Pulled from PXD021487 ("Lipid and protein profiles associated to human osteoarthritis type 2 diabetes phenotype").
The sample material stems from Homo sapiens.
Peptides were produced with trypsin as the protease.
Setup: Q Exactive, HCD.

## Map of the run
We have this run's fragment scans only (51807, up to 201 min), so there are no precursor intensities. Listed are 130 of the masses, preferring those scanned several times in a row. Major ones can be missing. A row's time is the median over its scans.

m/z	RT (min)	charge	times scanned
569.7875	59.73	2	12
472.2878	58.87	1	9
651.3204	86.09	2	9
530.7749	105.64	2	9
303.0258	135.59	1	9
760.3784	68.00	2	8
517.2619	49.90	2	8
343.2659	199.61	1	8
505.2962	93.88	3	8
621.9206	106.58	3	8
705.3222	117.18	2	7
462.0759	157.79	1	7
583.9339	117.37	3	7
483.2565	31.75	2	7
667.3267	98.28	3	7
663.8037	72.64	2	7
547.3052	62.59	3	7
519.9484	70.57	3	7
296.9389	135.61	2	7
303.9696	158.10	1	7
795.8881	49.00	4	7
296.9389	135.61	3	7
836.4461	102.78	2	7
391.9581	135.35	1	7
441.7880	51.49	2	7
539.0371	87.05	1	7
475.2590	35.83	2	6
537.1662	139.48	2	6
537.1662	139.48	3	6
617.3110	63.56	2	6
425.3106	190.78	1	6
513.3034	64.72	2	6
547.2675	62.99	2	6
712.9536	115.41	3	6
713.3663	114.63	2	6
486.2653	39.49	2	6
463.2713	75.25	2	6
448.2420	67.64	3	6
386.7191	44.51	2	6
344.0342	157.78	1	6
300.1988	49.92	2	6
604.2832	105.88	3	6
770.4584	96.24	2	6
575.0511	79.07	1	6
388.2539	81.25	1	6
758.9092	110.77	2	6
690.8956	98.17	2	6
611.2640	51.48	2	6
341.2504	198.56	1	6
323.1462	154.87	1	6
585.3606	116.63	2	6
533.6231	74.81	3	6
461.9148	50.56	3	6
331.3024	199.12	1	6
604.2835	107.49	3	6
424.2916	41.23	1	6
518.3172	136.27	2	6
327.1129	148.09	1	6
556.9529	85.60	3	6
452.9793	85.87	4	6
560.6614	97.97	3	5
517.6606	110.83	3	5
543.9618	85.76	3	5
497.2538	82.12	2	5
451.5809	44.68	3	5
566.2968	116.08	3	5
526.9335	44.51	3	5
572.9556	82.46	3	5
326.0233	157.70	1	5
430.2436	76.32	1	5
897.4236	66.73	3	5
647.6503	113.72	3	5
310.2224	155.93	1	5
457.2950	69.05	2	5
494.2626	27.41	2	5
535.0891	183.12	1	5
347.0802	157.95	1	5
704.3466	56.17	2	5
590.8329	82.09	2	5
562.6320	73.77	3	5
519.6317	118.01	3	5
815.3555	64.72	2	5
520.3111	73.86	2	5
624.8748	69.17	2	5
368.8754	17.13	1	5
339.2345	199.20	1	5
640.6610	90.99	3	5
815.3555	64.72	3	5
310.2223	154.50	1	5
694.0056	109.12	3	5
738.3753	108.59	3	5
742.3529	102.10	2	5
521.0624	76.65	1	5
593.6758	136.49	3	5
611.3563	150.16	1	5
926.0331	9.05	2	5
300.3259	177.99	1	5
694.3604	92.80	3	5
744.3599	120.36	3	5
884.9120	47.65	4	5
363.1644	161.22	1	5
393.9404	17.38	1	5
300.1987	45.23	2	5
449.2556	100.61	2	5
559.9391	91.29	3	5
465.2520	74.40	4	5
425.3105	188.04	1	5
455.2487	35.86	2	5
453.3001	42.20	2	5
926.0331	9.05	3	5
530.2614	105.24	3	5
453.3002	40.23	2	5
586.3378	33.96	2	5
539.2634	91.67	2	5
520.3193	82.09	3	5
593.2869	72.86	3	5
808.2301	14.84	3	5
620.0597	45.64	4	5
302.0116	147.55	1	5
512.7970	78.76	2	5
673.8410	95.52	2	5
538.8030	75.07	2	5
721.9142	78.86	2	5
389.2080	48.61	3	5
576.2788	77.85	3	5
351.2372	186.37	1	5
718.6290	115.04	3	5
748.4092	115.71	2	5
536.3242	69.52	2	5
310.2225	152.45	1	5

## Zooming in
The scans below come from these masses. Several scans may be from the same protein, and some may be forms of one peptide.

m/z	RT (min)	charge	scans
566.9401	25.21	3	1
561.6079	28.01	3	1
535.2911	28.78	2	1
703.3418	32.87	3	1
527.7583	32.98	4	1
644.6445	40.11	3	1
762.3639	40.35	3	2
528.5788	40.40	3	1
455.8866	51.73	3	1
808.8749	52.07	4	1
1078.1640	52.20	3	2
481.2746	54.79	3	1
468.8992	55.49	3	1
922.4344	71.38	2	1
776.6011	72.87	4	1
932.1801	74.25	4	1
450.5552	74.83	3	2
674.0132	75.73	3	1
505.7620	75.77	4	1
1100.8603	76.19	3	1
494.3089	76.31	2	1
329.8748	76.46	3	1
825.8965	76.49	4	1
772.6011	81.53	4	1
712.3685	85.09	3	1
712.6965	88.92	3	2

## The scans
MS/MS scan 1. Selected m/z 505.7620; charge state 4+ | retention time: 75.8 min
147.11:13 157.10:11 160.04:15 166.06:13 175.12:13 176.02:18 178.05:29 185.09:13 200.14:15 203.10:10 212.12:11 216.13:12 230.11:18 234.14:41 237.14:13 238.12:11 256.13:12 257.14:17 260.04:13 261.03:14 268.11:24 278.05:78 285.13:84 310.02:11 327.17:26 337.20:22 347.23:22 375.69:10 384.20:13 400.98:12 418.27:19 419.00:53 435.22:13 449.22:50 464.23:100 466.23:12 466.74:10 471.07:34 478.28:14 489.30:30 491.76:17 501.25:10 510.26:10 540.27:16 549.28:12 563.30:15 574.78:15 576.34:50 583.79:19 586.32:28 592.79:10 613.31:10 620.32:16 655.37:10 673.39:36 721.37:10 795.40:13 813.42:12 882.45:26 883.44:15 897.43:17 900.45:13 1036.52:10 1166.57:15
What it could be: {"FHVDRNQLSSYPSAALSK": 0.99}
Fragment assignments:
mz,ion
147.11,y1
216.13,y2-18
230.11,internal SAA
234.14,y2
238.12,internal PSA-18
256.13,internal PSA
257.14,a2
285.13,b2
327.17,internal PSAA
337.20,y7^2+
347.23,y3
384.20,b3
418.27,y4
449.22,b7^2+
489.30,y5
540.27,b9-18^2+
549.28,b9^2+
576.34,y6
583.79,b10-18^2+
592.79,b10^2+
673.39,y7
897.43,b7
1166.57,b10-18

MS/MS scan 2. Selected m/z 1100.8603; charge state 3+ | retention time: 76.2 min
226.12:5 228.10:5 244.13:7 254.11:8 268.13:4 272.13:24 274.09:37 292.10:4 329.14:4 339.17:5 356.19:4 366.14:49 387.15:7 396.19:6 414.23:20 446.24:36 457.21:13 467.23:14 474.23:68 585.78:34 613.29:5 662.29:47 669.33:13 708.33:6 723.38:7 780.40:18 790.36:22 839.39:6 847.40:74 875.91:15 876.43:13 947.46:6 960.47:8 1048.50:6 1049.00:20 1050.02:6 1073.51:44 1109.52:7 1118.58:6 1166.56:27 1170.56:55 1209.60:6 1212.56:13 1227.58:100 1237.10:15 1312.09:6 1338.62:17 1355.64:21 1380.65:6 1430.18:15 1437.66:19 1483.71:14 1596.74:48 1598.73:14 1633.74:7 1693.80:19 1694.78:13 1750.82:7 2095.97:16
What it could be: {"GLP[+15.9949]GTP[+15.9949]GTDGPKGASGPAGPP[+15.9949]GAQGPP[+15.9949]GLQGMP[+15.9949]GER": 0.35}
Fragment assignments:
mz,ion
226.12,internal GPA
254.11,internal P[+15.9949]GT-18
268.13,internal GPP[+15.9949]
272.13,internal P[+15.9949]GT
329.14,internal GTP[+15.9949]G
339.17,internal AGPP[+15.9949]
356.19,internal GLQG
387.15,internal P[+15.9949]GTD
396.19,internal QGPP[+15.9949]
457.21,y4-17
467.23,internal PP[+15.9949]GAQ
474.23,y4
585.78,y11^2+
662.29,y6
669.33,y13-18^2+
790.36,y7
847.40,y17^2+
875.91,y18^2+
960.47,y9
1073.51,y10
1170.56,y11
1227.58,y12
1237.10,y27^2+
1338.62,y13-17
1355.64,y13
1430.18,y31^2+
1483.71,y15
1596.74,y16
1693.80,y17
1750.82,y18

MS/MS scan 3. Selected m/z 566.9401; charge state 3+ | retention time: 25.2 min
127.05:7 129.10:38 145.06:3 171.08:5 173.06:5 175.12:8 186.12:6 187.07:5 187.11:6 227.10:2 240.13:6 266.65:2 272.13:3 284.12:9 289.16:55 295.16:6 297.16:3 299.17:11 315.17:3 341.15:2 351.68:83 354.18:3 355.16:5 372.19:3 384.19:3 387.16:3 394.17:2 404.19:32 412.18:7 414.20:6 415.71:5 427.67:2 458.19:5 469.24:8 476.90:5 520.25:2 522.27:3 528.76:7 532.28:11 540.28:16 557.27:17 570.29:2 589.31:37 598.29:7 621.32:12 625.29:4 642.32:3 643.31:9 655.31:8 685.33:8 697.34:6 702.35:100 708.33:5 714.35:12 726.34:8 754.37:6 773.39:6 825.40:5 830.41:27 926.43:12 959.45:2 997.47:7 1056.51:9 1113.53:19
What it could be: {"GDVGEKGPEGAP[+15.9949]GKDGGR": 0.90}
Fragment assignments:
mz,ion
145.06,a2
171.08,internal P[+15.9949]G
173.06,b2
175.12,y1
186.12,internal KG
187.07,internal GE
227.10,internal PE
266.65,y5^2+
272.13,b3
284.12,internal GPE
289.16,y3
295.16,y6^2+
297.16,internal GEK-18
299.17,internal P[+15.9949]GK
315.17,internal GEK
341.15,internal GPEG
351.68,y7^2+
355.16,internal PEGA
372.19,internal GEKG
387.16,y4-17
404.19,y4
414.20,internal P[+15.9949]GKD
415.71,y9^2+
458.19,b5
520.25,y11-17^2+
528.76,y11^2+
532.28,y5
557.27,y12^2+
589.31,y6
621.32,y13^2+
625.29,b7-18
685.33,y7-17
702.35,y7
714.35,y15^2+
773.39,y8
830.41,y9
926.43,b10
959.45,y10
997.47,b11
1056.51,y11
1113.53,y12

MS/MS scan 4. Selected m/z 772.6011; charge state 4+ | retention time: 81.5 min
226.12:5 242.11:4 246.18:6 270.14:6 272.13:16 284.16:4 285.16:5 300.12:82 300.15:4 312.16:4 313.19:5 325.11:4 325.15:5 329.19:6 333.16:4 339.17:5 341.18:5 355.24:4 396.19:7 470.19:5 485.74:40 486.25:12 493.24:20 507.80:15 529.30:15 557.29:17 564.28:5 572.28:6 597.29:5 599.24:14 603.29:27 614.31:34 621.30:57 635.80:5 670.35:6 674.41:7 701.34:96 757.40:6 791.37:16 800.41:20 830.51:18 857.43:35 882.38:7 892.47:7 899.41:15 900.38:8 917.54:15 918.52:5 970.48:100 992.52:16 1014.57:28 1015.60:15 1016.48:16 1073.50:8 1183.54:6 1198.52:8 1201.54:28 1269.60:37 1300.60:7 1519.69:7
What it could be: {"GPP[+15.9949]GPAGAP[+15.9949]GPQGFQGNP[+15.9949]GEP[+15.9949]GEP[+15.9949]GVSGPMGPR": 0.35}
Fragment assignments:
mz,ion
226.12,internal PQ
242.11,internal GAP[+15.9949]
270.14,internal P[+15.9949]GV
300.12,internal P[+15.9949]GE
312.16,y3-17
325.15,b4
329.19,y3
333.16,internal QGF
339.17,internal P[+15.9949]GPA
341.18,internal VSGP
396.19,internal P[+15.9949]GPQ
470.19,internal P[+15.9949]GEP[+15.9949]G
485.74,y10^2+
493.24,b6
557.29,y5
597.29,y6-17
599.24,internal P[+15.9949]GEP[+15.9949]GE
603.29,b8-18
614.31,y6
621.30,b8
701.34,y7
791.37,b10
800.41,y8
857.43,y9
970.48,y10
1016.48,b12
1073.50,b13
1269.60,y13
1519.69,b17

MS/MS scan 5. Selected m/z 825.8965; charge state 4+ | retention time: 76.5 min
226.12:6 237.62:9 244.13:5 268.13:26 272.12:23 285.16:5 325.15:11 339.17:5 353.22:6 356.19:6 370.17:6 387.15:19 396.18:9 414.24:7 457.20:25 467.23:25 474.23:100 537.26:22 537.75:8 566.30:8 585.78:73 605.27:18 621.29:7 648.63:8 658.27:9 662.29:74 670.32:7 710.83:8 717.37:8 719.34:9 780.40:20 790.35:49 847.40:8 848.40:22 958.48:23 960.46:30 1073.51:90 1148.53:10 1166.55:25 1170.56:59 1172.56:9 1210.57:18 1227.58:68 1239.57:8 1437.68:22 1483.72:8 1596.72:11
What it could be: unassigned

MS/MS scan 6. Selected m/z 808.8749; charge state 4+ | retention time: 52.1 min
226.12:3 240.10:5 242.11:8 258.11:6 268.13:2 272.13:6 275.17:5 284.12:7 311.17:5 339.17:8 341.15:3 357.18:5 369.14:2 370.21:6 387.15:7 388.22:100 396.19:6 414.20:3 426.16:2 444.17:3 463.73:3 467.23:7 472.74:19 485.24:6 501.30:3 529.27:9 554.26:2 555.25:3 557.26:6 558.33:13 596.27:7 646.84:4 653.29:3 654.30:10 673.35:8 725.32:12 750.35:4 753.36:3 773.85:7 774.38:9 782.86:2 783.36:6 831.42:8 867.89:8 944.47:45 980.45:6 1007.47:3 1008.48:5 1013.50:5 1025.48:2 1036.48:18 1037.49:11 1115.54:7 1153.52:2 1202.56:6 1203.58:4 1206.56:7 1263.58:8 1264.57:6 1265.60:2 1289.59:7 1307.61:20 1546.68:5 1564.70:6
What it could be: {"GPEGAQGPRGEP[+15.9949]GTP[+15.9949]GSP[+15.9949]GPAGASGNP[+15.9949]GTDGIP[+15.9949]GAK": 0.40}
Fragment assignments:
mz,ion
226.12,internal GPA
240.10,internal EGA-18
242.11,internal P[+15.9949]GA
258.11,internal EGA
268.13,internal P[+15.9949]GP
272.13,internal P[+15.9949]GT
275.17,y3
284.12,b3
339.17,internal P[+15.9949]GPA
341.15,b4
370.21,y4-18
387.15,internal P[+15.9949]GTD
388.22,y4
396.19,internal P[+15.9949]GPAG
444.17,internal P[+15.9949]GTDG
463.73,y10-18^2+
467.23,internal P[+15.9949]GPAGA
472.74,y10^2+
501.30,y5
557.26,internal P[+15.9949]GTDGI
558.33,y6
654.30,b14^2+
673.35,y7
773.85,b17-18^2+
782.86,b17^2+
831.42,y9
867.89,b19^2+
944.47,y10
980.45,b22^2+
1008.48,a11
1036.48,b11
1115.54,y12
1202.56,y13
1206.56,b13
1289.59,b14-18
1307.61,b14
1546.68,b17-18
1564.70,b17

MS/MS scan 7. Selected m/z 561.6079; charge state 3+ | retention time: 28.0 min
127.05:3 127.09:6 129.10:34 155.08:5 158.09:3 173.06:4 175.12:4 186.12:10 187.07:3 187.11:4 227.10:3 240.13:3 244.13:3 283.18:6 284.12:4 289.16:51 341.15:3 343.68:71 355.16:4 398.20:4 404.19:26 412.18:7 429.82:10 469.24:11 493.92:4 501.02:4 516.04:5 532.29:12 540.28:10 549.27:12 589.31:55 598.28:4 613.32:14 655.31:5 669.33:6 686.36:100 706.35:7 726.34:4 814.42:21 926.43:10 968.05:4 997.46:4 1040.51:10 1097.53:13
Relative to scan 3, the neutral mass is about 16.00 Da lighter. Recurring here: scan 3's b2, b10, b11, y1, y3, y4, y5 and y6. Moved by the same mass, divided by the ion's charge: scan 3's y7 to 686.36, y7^2+ to 343.68, y9 to 814.42, y11 to 1040.51, y12 to 1097.53.
What it could be: {"GDVGEKGPEGAPGKDGGR": 0.99}
Fragment assignments:
mz,ion
127.09,internal GP-28
155.08,internal GP
158.09,y1-17
173.06,b2
175.12,y1
186.12,internal KG
187.07,internal GE
227.10,internal PE
244.13,a3
283.18,internal KGP
284.12,internal GPE
289.16,y3
341.15,internal GPEG
343.68,y7^2+
355.16,internal PEGA
398.20,internal PGKD
404.19,y4
532.29,y5
549.27,y12^2+
589.31,y6
613.32,y13^2+
669.33,y7-17
686.36,y7
706.35,y15^2+
726.34,b16^2+
814.42,y9
926.43,b10
997.46,b11
1040.51,y11
1097.53,y12

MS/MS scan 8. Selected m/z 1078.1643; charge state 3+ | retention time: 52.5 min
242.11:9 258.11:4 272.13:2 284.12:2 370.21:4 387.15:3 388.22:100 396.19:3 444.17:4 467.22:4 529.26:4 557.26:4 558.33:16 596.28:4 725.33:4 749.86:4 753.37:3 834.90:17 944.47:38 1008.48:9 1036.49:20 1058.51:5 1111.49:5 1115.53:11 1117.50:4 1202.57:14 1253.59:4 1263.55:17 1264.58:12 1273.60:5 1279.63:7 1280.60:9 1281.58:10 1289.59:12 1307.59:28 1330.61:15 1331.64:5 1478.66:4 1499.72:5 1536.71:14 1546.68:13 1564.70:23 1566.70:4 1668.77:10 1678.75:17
What it could be: {"GPEGAQGPRGEP[+15.9949]GTP[+15.9949]GSP[+15.9949]GPAGASGNP[+15.9949]GTDGIP[+15.9949]GAK": 0.35}
Fragment assignments:
mz,ion
242.11,internal P[+15.9949]GA
258.11,internal EGA
272.13,internal P[+15.9949]GT
284.12,b3
370.21,y4-18
387.15,internal P[+15.9949]GTD
388.22,y4
396.19,internal P[+15.9949]GPAG
444.17,internal P[+15.9949]GTDG
467.22,internal P[+15.9949]GPAGA
557.26,internal P[+15.9949]GTDGI
558.33,y6
749.86,y17^2+
834.90,y19^2+
944.47,y10
1008.48,a11
1036.49,b11
1058.51,y11
1115.53,y12
1202.57,y13
1273.60,y14
1289.59,b14-18
1307.59,b14
1330.61,y15
1536.71,a17
1546.68,b17-18
1564.70,b17
1668.77,y19

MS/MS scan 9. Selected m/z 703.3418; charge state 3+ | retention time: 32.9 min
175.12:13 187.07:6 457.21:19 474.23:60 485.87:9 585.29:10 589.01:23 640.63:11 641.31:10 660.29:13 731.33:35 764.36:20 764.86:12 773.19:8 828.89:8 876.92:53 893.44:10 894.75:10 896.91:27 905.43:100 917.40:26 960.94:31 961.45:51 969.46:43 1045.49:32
What it could be: {"GIQGPQGPRGDKGEAGEP[+15.9949]GER": 0.70}
Fragment assignments:
mz,ion
175.12,y1
187.07,internal GE
457.21,y4-17
474.23,y4
660.29,y6
731.33,y7
764.36,y15^2+
876.92,y17^2+
896.91,y18-17^2+
905.43,y18^2+
917.40,y9
960.94,y19-17^2+
961.45,y19-17^2+ isotope
969.46,y19^2+
1045.49,y10

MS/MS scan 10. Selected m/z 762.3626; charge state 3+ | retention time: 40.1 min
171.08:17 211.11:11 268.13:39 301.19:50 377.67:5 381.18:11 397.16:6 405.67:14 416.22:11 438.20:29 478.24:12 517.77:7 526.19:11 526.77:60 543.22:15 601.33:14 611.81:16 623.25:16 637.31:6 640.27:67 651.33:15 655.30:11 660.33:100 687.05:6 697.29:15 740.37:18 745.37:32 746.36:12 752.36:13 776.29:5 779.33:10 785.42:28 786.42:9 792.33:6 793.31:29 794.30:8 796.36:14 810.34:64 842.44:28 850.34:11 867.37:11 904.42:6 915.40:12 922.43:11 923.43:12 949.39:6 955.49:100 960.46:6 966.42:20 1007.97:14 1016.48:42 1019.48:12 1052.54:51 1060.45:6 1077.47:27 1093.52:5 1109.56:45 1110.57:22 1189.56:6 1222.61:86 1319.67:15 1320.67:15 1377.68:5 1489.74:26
What it could be: {"VGPP[+15.9949]GSNGNP[+15.9949]GPP[+15.9949]GPP[+15.9949]GPSGKDGPK": 0.65}
Fragment assignments:
mz,ion
171.08,internal P[+15.9949]G
211.11,internal PP[+15.9949]
268.13,internal GPP[+15.9949]
301.19,y3
381.18,internal P[+15.9949]GPP[+15.9949]
416.22,y4
438.20,internal P[+15.9949]GPP[+15.9949]G
478.24,y10^2+
517.77,y11-18^2+
526.77,y11^2+
543.22,internal P[+15.9949]GSNGN
601.33,y6
611.81,y13^2+
651.33,y14-18^2+
660.33,y14^2+
745.37,y16^2+
779.33,b9-17
785.42,y8
796.36,b9
842.44,y9
922.43,y20-18^2+
949.39,b11-17
955.49,y10
966.42,b11
1007.97,y22-17^2+
1016.48,y22^2+
1052.54,y11
1093.52,y24^2+
1109.56,y12
1222.61,y13
1319.67,y14
1320.67,y14 isotope
1489.74,y16

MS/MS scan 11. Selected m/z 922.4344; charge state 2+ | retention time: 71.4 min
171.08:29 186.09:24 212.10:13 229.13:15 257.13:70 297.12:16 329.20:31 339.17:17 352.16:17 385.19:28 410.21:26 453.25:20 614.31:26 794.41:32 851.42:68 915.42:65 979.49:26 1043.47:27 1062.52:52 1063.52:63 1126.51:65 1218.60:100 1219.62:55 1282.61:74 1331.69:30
What it could be: {"AGGAQLGVM[+15.9949]QGPM[+15.9949]GPMGPR": 0.85}
Fragment assignments:
mz,ion
186.09,b3
229.13,a4
257.13,b4
329.20,y3
385.19,b5
614.31,y6
851.42,y9-64
915.42,y9
1043.47,y10
1126.51,y11-64
1282.61,y13-64

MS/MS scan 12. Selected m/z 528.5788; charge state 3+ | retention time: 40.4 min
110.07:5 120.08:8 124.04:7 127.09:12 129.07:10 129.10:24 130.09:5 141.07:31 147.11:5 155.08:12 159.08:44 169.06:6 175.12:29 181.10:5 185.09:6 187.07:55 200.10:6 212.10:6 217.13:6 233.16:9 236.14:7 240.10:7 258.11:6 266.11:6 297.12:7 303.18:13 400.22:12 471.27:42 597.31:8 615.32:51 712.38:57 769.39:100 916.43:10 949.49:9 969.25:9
What it could be: {"GEAGAQGPM[+15.9949]GPSGPAGAR": 0.99}
Fragment assignments:
mz,ion
127.09,internal GP-28
129.07,internal AG
155.08,internal GP
159.08,a2
169.06,b2-18
175.12,y1
185.09,internal PS
187.07,b2
200.10,internal AQ
236.14,y5^2+
240.10,b3-18
258.11,b3
297.12,b4-18
303.18,y3
471.27,y5
597.31,y7-18
615.32,y7
712.38,y8
769.39,y9
916.43,y10
949.49,y11-64

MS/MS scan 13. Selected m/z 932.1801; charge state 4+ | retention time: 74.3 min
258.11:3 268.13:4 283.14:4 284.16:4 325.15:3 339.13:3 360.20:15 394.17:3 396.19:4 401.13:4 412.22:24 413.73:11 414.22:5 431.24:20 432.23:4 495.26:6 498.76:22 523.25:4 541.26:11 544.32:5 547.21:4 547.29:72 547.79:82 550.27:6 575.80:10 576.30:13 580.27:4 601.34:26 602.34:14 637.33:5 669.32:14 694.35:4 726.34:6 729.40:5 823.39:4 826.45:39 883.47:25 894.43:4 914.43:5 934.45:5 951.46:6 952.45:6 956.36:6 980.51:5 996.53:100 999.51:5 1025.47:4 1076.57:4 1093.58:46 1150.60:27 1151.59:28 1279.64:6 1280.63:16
What it could be: {"AGEP[+15.9949]GLQGPAGP[+15.9949]P[+15.9949]GEKGEP[+15.9949]GDDGPSGAEGPP[+15.9949]GPQGLAGQR": 0.20, "AGEP[+15.9949]GLQGPAGPP[+15.9949]GEKGEP[+15.9949]GDDGP[+15.9949]SGAEGPP[+15.9949]GPQGLAGQR": 0.15}
Same sequence; the site is what is uncertain.
Fragment assignments, assuming the first:
mz,ion
258.11,b3
268.13,internal GPP[+15.9949]
283.14,internal QGP
284.16,internal P[+15.9949]GL
325.15,internal GPP[+15.9949]G
360.20,y3
396.19,internal P[+15.9949]GPQ
401.13,internal P[+15.9949]GDD
412.22,internal P[+15.9949]GLQ
413.73,y8^2+
431.24,y4
498.76,y10^2+
523.25,b6-18
541.26,b6
544.32,y5
547.29,y11^2+
550.27,internal PP[+15.9949]GPQG
575.80,y12^2+
576.30,y12^2+ isotope
601.34,y6
669.32,b7
726.34,b8
729.40,y7
823.39,b9
826.45,y8
883.47,y9
894.43,b10
951.46,b11
996.53,y10
1093.58,y11
1150.60,y12
1279.64,y13

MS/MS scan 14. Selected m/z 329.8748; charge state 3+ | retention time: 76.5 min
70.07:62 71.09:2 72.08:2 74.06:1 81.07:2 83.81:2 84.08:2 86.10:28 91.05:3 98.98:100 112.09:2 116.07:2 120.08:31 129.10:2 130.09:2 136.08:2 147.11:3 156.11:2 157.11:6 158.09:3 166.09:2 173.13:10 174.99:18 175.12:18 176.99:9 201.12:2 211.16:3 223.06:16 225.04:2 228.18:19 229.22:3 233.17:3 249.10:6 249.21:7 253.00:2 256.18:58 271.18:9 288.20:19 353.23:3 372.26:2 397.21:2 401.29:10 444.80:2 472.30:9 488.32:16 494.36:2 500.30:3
What it could be: {"RVPFSLLR": 0.99}
Fragment assignments:
mz,ion
70.07,imm P
72.08,imm V
86.10,imm L/I
112.09,imm R-17
120.08,imm F
157.11,y1-18
158.09,y1-17
173.13,internal SL-28
175.12,y1
201.12,internal SL
228.18,a2
256.18,b2
271.18,y2-17
288.20,y2
353.23,b3
401.29,y3
472.30,a4
488.32,y4
500.30,b4

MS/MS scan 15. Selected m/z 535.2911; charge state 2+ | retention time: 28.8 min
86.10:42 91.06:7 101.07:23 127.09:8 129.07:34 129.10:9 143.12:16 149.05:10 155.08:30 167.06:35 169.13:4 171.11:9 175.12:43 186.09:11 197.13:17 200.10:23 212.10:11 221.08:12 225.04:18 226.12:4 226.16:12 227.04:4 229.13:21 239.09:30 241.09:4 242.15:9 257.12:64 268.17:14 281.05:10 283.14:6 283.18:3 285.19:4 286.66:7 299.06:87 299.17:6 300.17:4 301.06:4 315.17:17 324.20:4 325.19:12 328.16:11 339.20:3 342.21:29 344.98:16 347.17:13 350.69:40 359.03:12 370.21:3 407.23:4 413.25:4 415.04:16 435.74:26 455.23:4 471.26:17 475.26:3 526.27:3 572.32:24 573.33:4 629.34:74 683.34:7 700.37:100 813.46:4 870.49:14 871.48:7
What it could be: {"GAAGIAGPKGDR": 0.99}
Fragment assignments:
mz,ion
86.10,imm L/I
101.07,a2
127.09,internal GP-28
129.07,b2
143.12,internal GI-28
155.08,internal GP
171.11,internal GI
175.12,y1
200.10,b3
226.12,internal AGP
226.16,internal PK
229.13,a4
242.15,internal AGI
257.12,b4
283.18,internal GPK
299.17,internal GIAG
315.17,y6^2+
339.20,internal IAGP
342.21,a5
347.17,y3
350.69,y7^2+
370.21,b5
407.23,y8^2+
435.74,y9^2+
471.26,y10^2+
475.26,y4
572.32,y5
629.34,y6
683.34,y7-17
700.37,y7
813.46,y8
870.49,y9

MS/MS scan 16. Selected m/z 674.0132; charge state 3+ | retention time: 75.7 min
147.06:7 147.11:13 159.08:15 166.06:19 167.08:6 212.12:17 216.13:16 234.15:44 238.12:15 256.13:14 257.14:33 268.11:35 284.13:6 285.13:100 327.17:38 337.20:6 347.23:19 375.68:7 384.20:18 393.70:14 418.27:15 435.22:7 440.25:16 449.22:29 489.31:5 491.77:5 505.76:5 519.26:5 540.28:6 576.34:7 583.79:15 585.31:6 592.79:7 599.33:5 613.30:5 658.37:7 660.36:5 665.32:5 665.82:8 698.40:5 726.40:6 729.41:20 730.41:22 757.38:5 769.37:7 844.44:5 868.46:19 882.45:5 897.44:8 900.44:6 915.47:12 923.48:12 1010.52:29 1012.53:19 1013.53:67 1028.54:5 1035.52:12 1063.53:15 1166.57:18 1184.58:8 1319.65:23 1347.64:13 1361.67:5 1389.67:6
The same neutral mass as scan 1, in a different charge state and at about the same time. Recurring here: scan 1's b10^2+, y1, y2, y3, y4, y5, y6 and y7^2+.
What it could be: {"FHVDRNQLSSYPSAALSK": 0.99}
Fragment assignments:
mz,ion
147.11,y1
159.08,internal SA
216.13,y2-18
234.15,y2
238.12,internal PSA-18
256.13,internal PSA
257.14,a2
285.13,b2
327.17,internal PSAA
337.20,y7^2+
347.23,y3
384.20,b3
418.27,y4
440.25,internal PSAAL
449.22,b7^2+
489.31,y5
505.76,b8^2+
540.28,b9-18^2+
576.34,y6
583.79,b10-18^2+
592.79,b10^2+
665.32,b11-18^2+
665.82,b11-17^2+
757.38,b13-18^2+
769.37,b6
868.46,y16^2+
897.44,b7
923.48,y9
1010.52,b8
1166.57,b10-18
1184.58,b10
1319.65,a11
1347.64,b11

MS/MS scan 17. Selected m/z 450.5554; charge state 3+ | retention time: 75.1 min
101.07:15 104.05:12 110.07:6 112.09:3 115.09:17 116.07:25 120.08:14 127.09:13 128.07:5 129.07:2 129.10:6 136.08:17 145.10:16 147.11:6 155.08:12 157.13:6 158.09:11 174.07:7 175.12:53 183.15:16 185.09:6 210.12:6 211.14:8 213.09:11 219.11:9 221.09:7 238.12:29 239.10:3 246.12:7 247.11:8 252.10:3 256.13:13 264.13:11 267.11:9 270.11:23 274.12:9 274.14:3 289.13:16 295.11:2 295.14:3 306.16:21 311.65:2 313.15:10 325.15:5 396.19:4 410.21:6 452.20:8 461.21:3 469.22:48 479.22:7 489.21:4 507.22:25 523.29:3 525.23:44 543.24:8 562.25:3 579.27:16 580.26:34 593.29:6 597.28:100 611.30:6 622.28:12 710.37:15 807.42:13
What it could be: no confident match

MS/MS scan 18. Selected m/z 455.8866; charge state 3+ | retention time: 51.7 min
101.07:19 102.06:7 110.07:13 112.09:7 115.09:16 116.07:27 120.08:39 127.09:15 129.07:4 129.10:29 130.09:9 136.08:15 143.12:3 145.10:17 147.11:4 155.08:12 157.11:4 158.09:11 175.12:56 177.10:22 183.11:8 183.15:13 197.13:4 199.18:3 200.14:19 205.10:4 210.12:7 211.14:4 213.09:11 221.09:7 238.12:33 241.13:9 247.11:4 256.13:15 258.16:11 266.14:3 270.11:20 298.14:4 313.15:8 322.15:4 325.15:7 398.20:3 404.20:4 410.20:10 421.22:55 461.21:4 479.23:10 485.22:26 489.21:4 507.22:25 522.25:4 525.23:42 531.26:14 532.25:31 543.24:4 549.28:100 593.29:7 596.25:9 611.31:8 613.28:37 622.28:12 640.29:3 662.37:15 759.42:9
What it could be: {"EKGP[+15.9949]DPLQYM[+15.9949]R": 0.30}
Fragment assignments:
mz,ion
101.07,imm Q
102.06,a1
112.09,imm R-17
136.08,imm Y
157.11,y1-18
158.09,y1-17
175.12,y1
258.16,y2-64
298.14,b3-17
322.15,y2
410.20,b4-18
421.22,y3-64
461.21,y7-17^2+
485.22,y3
525.23,b5-18
543.24,b5
549.28,y4-64
596.25,y4-17
613.28,y4
622.28,b6-18
640.29,b6
759.42,y6-64

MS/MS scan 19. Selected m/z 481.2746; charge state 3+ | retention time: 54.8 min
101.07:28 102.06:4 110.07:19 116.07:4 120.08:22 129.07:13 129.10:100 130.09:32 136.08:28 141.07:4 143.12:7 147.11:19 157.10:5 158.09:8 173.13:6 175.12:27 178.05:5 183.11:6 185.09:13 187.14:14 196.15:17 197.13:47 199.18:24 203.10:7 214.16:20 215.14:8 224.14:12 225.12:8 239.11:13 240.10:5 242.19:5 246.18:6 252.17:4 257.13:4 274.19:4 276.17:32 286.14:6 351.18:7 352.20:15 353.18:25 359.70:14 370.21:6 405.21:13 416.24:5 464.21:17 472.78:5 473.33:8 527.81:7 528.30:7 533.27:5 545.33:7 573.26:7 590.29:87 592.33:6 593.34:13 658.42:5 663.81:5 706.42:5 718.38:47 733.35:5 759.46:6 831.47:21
What it could be: {"QLQQLLKGQETR": 0.99}
Fragment assignments:
mz,ion
101.07,a1
102.06,imm E
158.09,y1-17
175.12,y1
214.16,a2
224.14,b2-18
225.12,b2-17
242.19,internal LK
257.13,internal QQ
276.17,y2
351.18,y6-17^2+
352.20,b3-18
353.18,b3-17
359.70,y6^2+
370.21,b3
405.21,y3
416.24,y7^2+
472.78,y8^2+
527.81,y9-18^2+
528.30,y9-17^2+
533.27,y4
573.26,y5-17
590.29,y5
592.33,y10-17^2+
593.34,b5-18
706.42,b6-18
718.38,y6
831.47,y7

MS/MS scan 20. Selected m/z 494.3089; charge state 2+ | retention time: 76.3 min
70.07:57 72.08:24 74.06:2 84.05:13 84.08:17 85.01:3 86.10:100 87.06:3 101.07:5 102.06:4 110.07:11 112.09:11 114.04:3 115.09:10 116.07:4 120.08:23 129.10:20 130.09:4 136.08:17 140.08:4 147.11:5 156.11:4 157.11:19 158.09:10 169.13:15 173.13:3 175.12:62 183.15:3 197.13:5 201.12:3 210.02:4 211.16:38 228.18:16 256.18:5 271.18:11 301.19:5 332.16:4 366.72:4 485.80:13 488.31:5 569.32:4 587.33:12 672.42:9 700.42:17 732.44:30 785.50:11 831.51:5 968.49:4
What it could be: {"RVPFSLLR": 0.99}
Fragment assignments:
mz,ion
70.07,imm P
72.08,imm V
86.10,imm L/I
112.09,imm R-17
120.08,imm F
157.11,y1-18
158.09,y1-17
169.13,internal VP-28
173.13,internal SL-28
175.12,y1
197.13,internal VP
201.12,internal SL
228.18,a2
256.18,b2
271.18,y2-17
332.16,internal PFS
366.72,y6^2+
485.80,precursor-17^2+
569.32,b5-18
587.33,b5
672.42,a6
700.42,b6
732.44,y6
831.51,y7

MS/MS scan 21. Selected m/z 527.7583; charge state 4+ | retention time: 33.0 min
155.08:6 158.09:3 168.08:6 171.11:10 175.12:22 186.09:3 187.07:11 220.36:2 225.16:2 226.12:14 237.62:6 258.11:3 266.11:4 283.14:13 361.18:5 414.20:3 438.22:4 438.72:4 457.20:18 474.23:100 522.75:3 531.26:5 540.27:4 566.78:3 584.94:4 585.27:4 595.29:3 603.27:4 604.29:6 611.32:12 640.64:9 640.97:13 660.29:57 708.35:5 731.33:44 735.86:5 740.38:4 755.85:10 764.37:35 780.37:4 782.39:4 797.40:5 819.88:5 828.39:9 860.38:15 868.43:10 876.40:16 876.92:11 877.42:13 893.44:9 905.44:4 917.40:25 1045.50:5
What it could be: {"GIQGPQGPRGDKGEAGEP[+15.9949]GER": 0.90}
Fragment assignments:
mz,ion
155.08,internal GP
158.09,y1-17
171.11,b2
175.12,y1
186.09,internal QG
187.07,internal GE
226.12,internal PQ
237.62,y4^2+
258.11,internal GEA
283.14,internal QGP
361.18,y3
457.20,y4-17
474.23,y4
584.94,y17^3+
585.27,y5-18
603.27,y5
611.32,internal PRGDKG
660.29,y6
731.33,y7
735.86,y14^2+
755.85,y15-17^2+
764.37,y15^2+
819.88,y16-17^2+
828.39,y16^2+
860.38,y8
876.92,y17^2+
877.42,y17^2+ isotope
905.44,y18^2+
917.40,y9
1045.50,y10

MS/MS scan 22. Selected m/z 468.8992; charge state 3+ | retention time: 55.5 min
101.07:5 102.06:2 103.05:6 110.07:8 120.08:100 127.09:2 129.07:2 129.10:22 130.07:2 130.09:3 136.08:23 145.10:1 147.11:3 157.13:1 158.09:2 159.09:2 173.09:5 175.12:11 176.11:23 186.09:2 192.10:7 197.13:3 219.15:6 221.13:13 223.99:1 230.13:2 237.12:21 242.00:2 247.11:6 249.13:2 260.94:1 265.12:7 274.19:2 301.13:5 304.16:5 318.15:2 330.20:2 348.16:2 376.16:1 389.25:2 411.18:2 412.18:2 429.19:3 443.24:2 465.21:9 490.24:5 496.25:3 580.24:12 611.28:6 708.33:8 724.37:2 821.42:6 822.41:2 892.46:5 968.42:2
What it could be: {"FTYTALKDGC[+57.0215]TK": 0.99}
Fragment assignments:
mz,ion
120.08,imm F
129.10,y1-18
130.09,y1-17
136.08,imm Y
145.10,internal TA-28
147.11,y1
173.09,internal TA
221.13,a2
237.12,internal TY-28
247.11,internal TY-18
249.13,b2
265.12,internal TY
465.21,y4
490.24,b9-18^2+
580.24,y5
708.33,y6
821.42,y7
892.46,y8

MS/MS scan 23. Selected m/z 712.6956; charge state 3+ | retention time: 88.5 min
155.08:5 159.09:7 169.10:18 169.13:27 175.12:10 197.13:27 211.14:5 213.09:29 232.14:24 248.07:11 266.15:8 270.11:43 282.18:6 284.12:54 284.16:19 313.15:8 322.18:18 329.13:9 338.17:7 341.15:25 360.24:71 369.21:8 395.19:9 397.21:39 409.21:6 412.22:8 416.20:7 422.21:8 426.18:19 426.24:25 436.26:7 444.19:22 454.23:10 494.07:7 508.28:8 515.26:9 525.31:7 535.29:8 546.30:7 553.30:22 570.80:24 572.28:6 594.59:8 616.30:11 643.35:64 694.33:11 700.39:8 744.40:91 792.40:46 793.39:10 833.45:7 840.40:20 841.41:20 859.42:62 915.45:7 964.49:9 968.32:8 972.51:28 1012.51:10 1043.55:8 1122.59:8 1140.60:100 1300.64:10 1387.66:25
What it could be: {"VGPDALPVSC[+57.0215]PALN[+0.9840]TPADGRK": 0.99}
Fragment assignments:
mz,ion
155.08,internal GP
169.10,internal PA
169.13,internal PV-28
197.13,internal PV
211.14,internal LP
213.09,internal PD
248.07,internal SC[+57.0215]
266.15,internal PVS-18
270.11,internal GPD
282.18,internal ALP
284.12,internal PDA
284.16,internal PVS
322.18,y6^2+
329.13,internal C[+57.0215]PA
341.15,internal GPDA
360.24,y3
397.21,internal PDAL
422.21,b5-18
444.19,internal PVSC[+57.0215]
535.29,b6-18
546.30,y5
553.30,b6
570.80,y11^2+
643.35,y6
694.33,y13^2+
744.40,y7
792.40,y15^2+
841.41,y8-18
859.42,y8
972.51,y9
1043.55,y10
1122.59,y11-18
1140.60,y11
1300.64,y12
1387.66,y13

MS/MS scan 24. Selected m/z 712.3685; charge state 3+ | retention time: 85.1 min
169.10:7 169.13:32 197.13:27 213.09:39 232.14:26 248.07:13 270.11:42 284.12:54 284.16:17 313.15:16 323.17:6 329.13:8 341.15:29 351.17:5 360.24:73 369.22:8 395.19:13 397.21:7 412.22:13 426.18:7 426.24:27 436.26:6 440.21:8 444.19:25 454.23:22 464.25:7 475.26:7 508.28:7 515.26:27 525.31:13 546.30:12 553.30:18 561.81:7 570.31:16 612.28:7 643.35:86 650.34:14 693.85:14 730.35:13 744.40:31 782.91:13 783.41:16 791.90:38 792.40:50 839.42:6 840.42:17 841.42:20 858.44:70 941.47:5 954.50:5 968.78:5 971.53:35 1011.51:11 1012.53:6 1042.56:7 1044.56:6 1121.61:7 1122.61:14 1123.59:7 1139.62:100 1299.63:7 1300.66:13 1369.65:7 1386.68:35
Against scan 23, the neutral mass is about 0.98 Da lighter. Shared peaks include scan 23's b6, y3, y5, y6 and y7. Shifted by that mass, divided by the ion's charge: scan 23's y8 to 858.44, y9 to 971.53, y10 to 1042.56, y11 to 1139.62, y11^2+ to 570.31.
What it could be: {"VGPDALPVSC[+57.0215]PALNTPADGRK": 0.99}
Fragment assignments:
mz,ion
169.10,internal PA
169.13,internal PV-28
197.13,internal PV
213.09,internal PD
248.07,internal SC[+57.0215]
270.11,internal GPD
284.12,internal PDA
284.16,internal PVS
313.15,internal NTP
329.13,internal C[+57.0215]PA
341.15,internal GPDA
351.17,b4-18
360.24,y3
397.21,internal PDAL
412.22,a5
426.24,internal LNTP
440.21,b5
444.19,internal PVSC[+57.0215]
475.26,y4
525.31,a6
546.30,y5
553.30,b6
561.81,y11-17^2+
570.31,y11^2+
612.28,internal PVSC[+57.0215]PA
643.35,y6
650.34,y12^2+
693.85,y13^2+
744.40,y7
782.91,y15-18^2+
783.41,y15-18^2+ isotope
791.90,y15^2+
792.40,y15^2+ isotope
840.42,y8-18
841.42,y8-17
858.44,y8
941.47,y18^2+
954.50,y9-17
971.53,y9
1042.56,y10
1121.61,y11-18
1139.62,y11
1299.63,y12
1369.65,y13-17
1386.68,y13

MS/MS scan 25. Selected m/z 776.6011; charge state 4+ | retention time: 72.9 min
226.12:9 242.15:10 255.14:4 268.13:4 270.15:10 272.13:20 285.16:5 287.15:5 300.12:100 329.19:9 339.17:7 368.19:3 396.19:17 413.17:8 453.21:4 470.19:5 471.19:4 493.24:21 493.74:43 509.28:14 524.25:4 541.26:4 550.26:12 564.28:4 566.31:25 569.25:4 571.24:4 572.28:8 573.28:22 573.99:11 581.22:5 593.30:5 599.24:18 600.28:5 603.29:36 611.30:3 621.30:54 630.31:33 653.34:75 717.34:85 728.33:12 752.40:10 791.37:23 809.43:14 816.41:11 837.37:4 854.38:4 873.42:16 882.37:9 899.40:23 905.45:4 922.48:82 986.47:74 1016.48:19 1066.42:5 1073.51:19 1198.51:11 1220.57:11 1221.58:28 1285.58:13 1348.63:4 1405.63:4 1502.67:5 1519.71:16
What it could be: {"GPP[+15.9949]GPAGAP[+15.9949]GPQGFQGNP[+15.9949]GEP[+15.9949]GEP[+15.9949]GVSGPM[+15.9949]GPR": 0.65}
Fragment assignments:
mz,ion
226.12,internal PQ
255.14,y2-17
268.13,b3
270.15,internal P[+15.9949]GV
287.15,y5^2+
300.12,internal P[+15.9949]GE
329.19,y3
339.17,internal P[+15.9949]GPA
396.19,internal P[+15.9949]GPQ
413.17,internal P[+15.9949]GEP[+15.9949]
453.21,internal P[+15.9949]GPQG
470.19,internal P[+15.9949]GEP[+15.9949]G
493.24,b6
493.74,y10^2+
509.28,y5-64
550.26,b7
566.31,y6-64
569.25,internal P[+15.9949]GEP[+15.9949]GV
573.28,y5
593.30,a8
600.28,internal P[+15.9949]GPQGF
603.29,b8-18
621.30,b8
630.31,y6
653.34,y7-64
717.34,y7
752.40,y8-64
791.37,b10
809.43,y9-64
816.41,y8
873.42,y9
922.48,y10-64
986.47,y10
1016.48,b12
1073.51,b13
1220.57,b14
1221.58,y13-64
1285.58,y13
1348.63,b15
1405.63,b16
1502.67,b17-17
1519.71,b17

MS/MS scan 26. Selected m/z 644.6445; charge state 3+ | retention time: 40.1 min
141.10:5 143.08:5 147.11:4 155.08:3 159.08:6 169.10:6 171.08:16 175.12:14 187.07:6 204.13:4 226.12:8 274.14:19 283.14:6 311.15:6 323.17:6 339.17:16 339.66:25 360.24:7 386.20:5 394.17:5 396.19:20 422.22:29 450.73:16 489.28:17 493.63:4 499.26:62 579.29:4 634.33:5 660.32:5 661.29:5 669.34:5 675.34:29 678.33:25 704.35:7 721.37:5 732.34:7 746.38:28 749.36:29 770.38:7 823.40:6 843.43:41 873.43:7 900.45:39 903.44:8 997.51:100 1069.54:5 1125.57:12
What it could be: {"GEP[+15.9949]GPAGPQGAPGPAGEEGKR": 0.70}
Fragment assignments:
mz,ion
141.10,internal PA-28
143.08,internal P[+15.9949]G-28
155.08,internal GP
159.08,a2
169.10,internal PA
171.08,internal P[+15.9949]G
175.12,y1
187.07,b2
226.12,internal PQ
283.14,internal GPQ
323.17,internal PAGP
339.17,internal P[+15.9949]GPA
360.24,y3
396.19,internal P[+15.9949]GPAG
422.22,y8^2+
450.73,y9^2+
489.28,y4
499.26,y10^2+
661.29,b8-18
675.34,y6
704.35,y15^2+
746.38,y7
843.43,y8
873.43,y19^2+
900.45,y9
997.51,y10
1125.57,y12

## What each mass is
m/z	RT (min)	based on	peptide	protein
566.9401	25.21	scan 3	GDVGEKGPEGAP[+15.9949]GKDGGR	COL2A1
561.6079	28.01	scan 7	GDVGEKGPEGAPGKDGGR	COL2A1
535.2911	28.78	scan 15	GAAGIAGPKGDR	COL2A1
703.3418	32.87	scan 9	GIQGPQGPRGDKGEAGEP[+15.9949]GER (uncertain)	COL2A1, if the peptide is right
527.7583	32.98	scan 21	GIQGPQGPRGDKGEAGEP[+15.9949]GER	COL2A1
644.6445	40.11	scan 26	GEP[+15.9949]GPAGPQGAPGPAGEEGKR (uncertain)	COL2A1, if the peptide is right
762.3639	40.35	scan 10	VGPP[+15.9949]GSNGNP[+15.9949]GPP[+15.9949]GPP[+15.9949]GPSGKDGPK (uncertain)	COL2A1, if the peptide is right
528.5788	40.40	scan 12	GEAGAQGPM[+15.9949]GPSGPAGAR	COL2A1
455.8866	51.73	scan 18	EKGP[+15.9949]DPLQYM[+15.9949]R (only a guess)	COL2A1, if the peptide is right
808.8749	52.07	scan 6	GPEGAQGPRGEP[+15.9949]GTP[+15.9949]GSP[+15.9949]GPAGASGNP[+15.9949]GTDGIP[+15.9949]GAK (only a guess)	COL2A1, if the peptide is right
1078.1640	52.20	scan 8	GPEGAQGPRGEP[+15.9949]GTP[+15.9949]GSP[+15.9949]GPAGASGNP[+15.9949]GTDGIP[+15.9949]GAK (only a guess)	COL2A1, if the peptide is right
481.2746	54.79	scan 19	QLQQLLKGQETR	FBLN7
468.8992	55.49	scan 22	FTYTALKDGC[+57.0215]TK	COL2A1
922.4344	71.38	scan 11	AGGAQLGVM[+15.9949]QGPM[+15.9949]GPMGPR	COL2A1
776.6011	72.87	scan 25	GPP[+15.9949]GPAGAP[+15.9949]GPQGFQGNP[+15.9949]GEP[+15.9949]GEP[+15.9949]GVSGPM[+15.9949]GPR (uncertain)	COL2A1, if the peptide is right
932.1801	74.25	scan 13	AGEP[+15.9949]GLQGPAGP[+15.9949]P[+15.9949]GEKGEP[+15.9949]GDDGPSGAEGPP[+15.9949]GPQGLAGQR (only a guess)	COL2A1, if the peptide is right
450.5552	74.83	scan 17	not assigned	-
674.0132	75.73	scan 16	FHVDRNQLSSYPSAALSK	CHAD
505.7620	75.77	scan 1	FHVDRNQLSSYPSAALSK	CHAD
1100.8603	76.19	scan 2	GLP[+15.9949]GTP[+15.9949]GTDGPKGASGPAGPP[+15.9949]GAQGPP[+15.9949]GLQGMP[+15.9949]GER (only a guess)	COL2A1, if the peptide is right
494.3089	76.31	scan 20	RVPFSLLR	HSPB1
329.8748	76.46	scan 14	RVPFSLLR	HSPB1
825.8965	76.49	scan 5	not assigned	-
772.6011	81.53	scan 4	GPP[+15.9949]GPAGAP[+15.9949]GPQGFQGNP[+15.9949]GEP[+15.9949]GEP[+15.9949]GVSGPMGPR (only a guess)	COL2A1, if the peptide is right
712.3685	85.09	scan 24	VGPDALPVSC[+57.0215]PALNTPADGRK	FBLN7
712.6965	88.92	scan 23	VGPDALPVSC[+57.0215]PALN[+0.9840]TPADGRK	FBLN7

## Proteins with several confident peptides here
- Scans 3, 7, 11, 12, 15, 21 and 22: 6 peptides of Collagen alpha-1(II) chain (COL2A1, P02458). These scans cover residues 191-209, 756-785, 1089-1127 and 1429-1440 of its 1487 residues. Scans 2, 4, 6, 8, 9, 10, 13, 18, 25 and 26 may belong here too.
- Scans 19, 23 and 24: 2 peptides of Fibulin-7 (FBLN7, Q53RD9). These scans cover residues 39-50 and 72-92 of its 439 residues.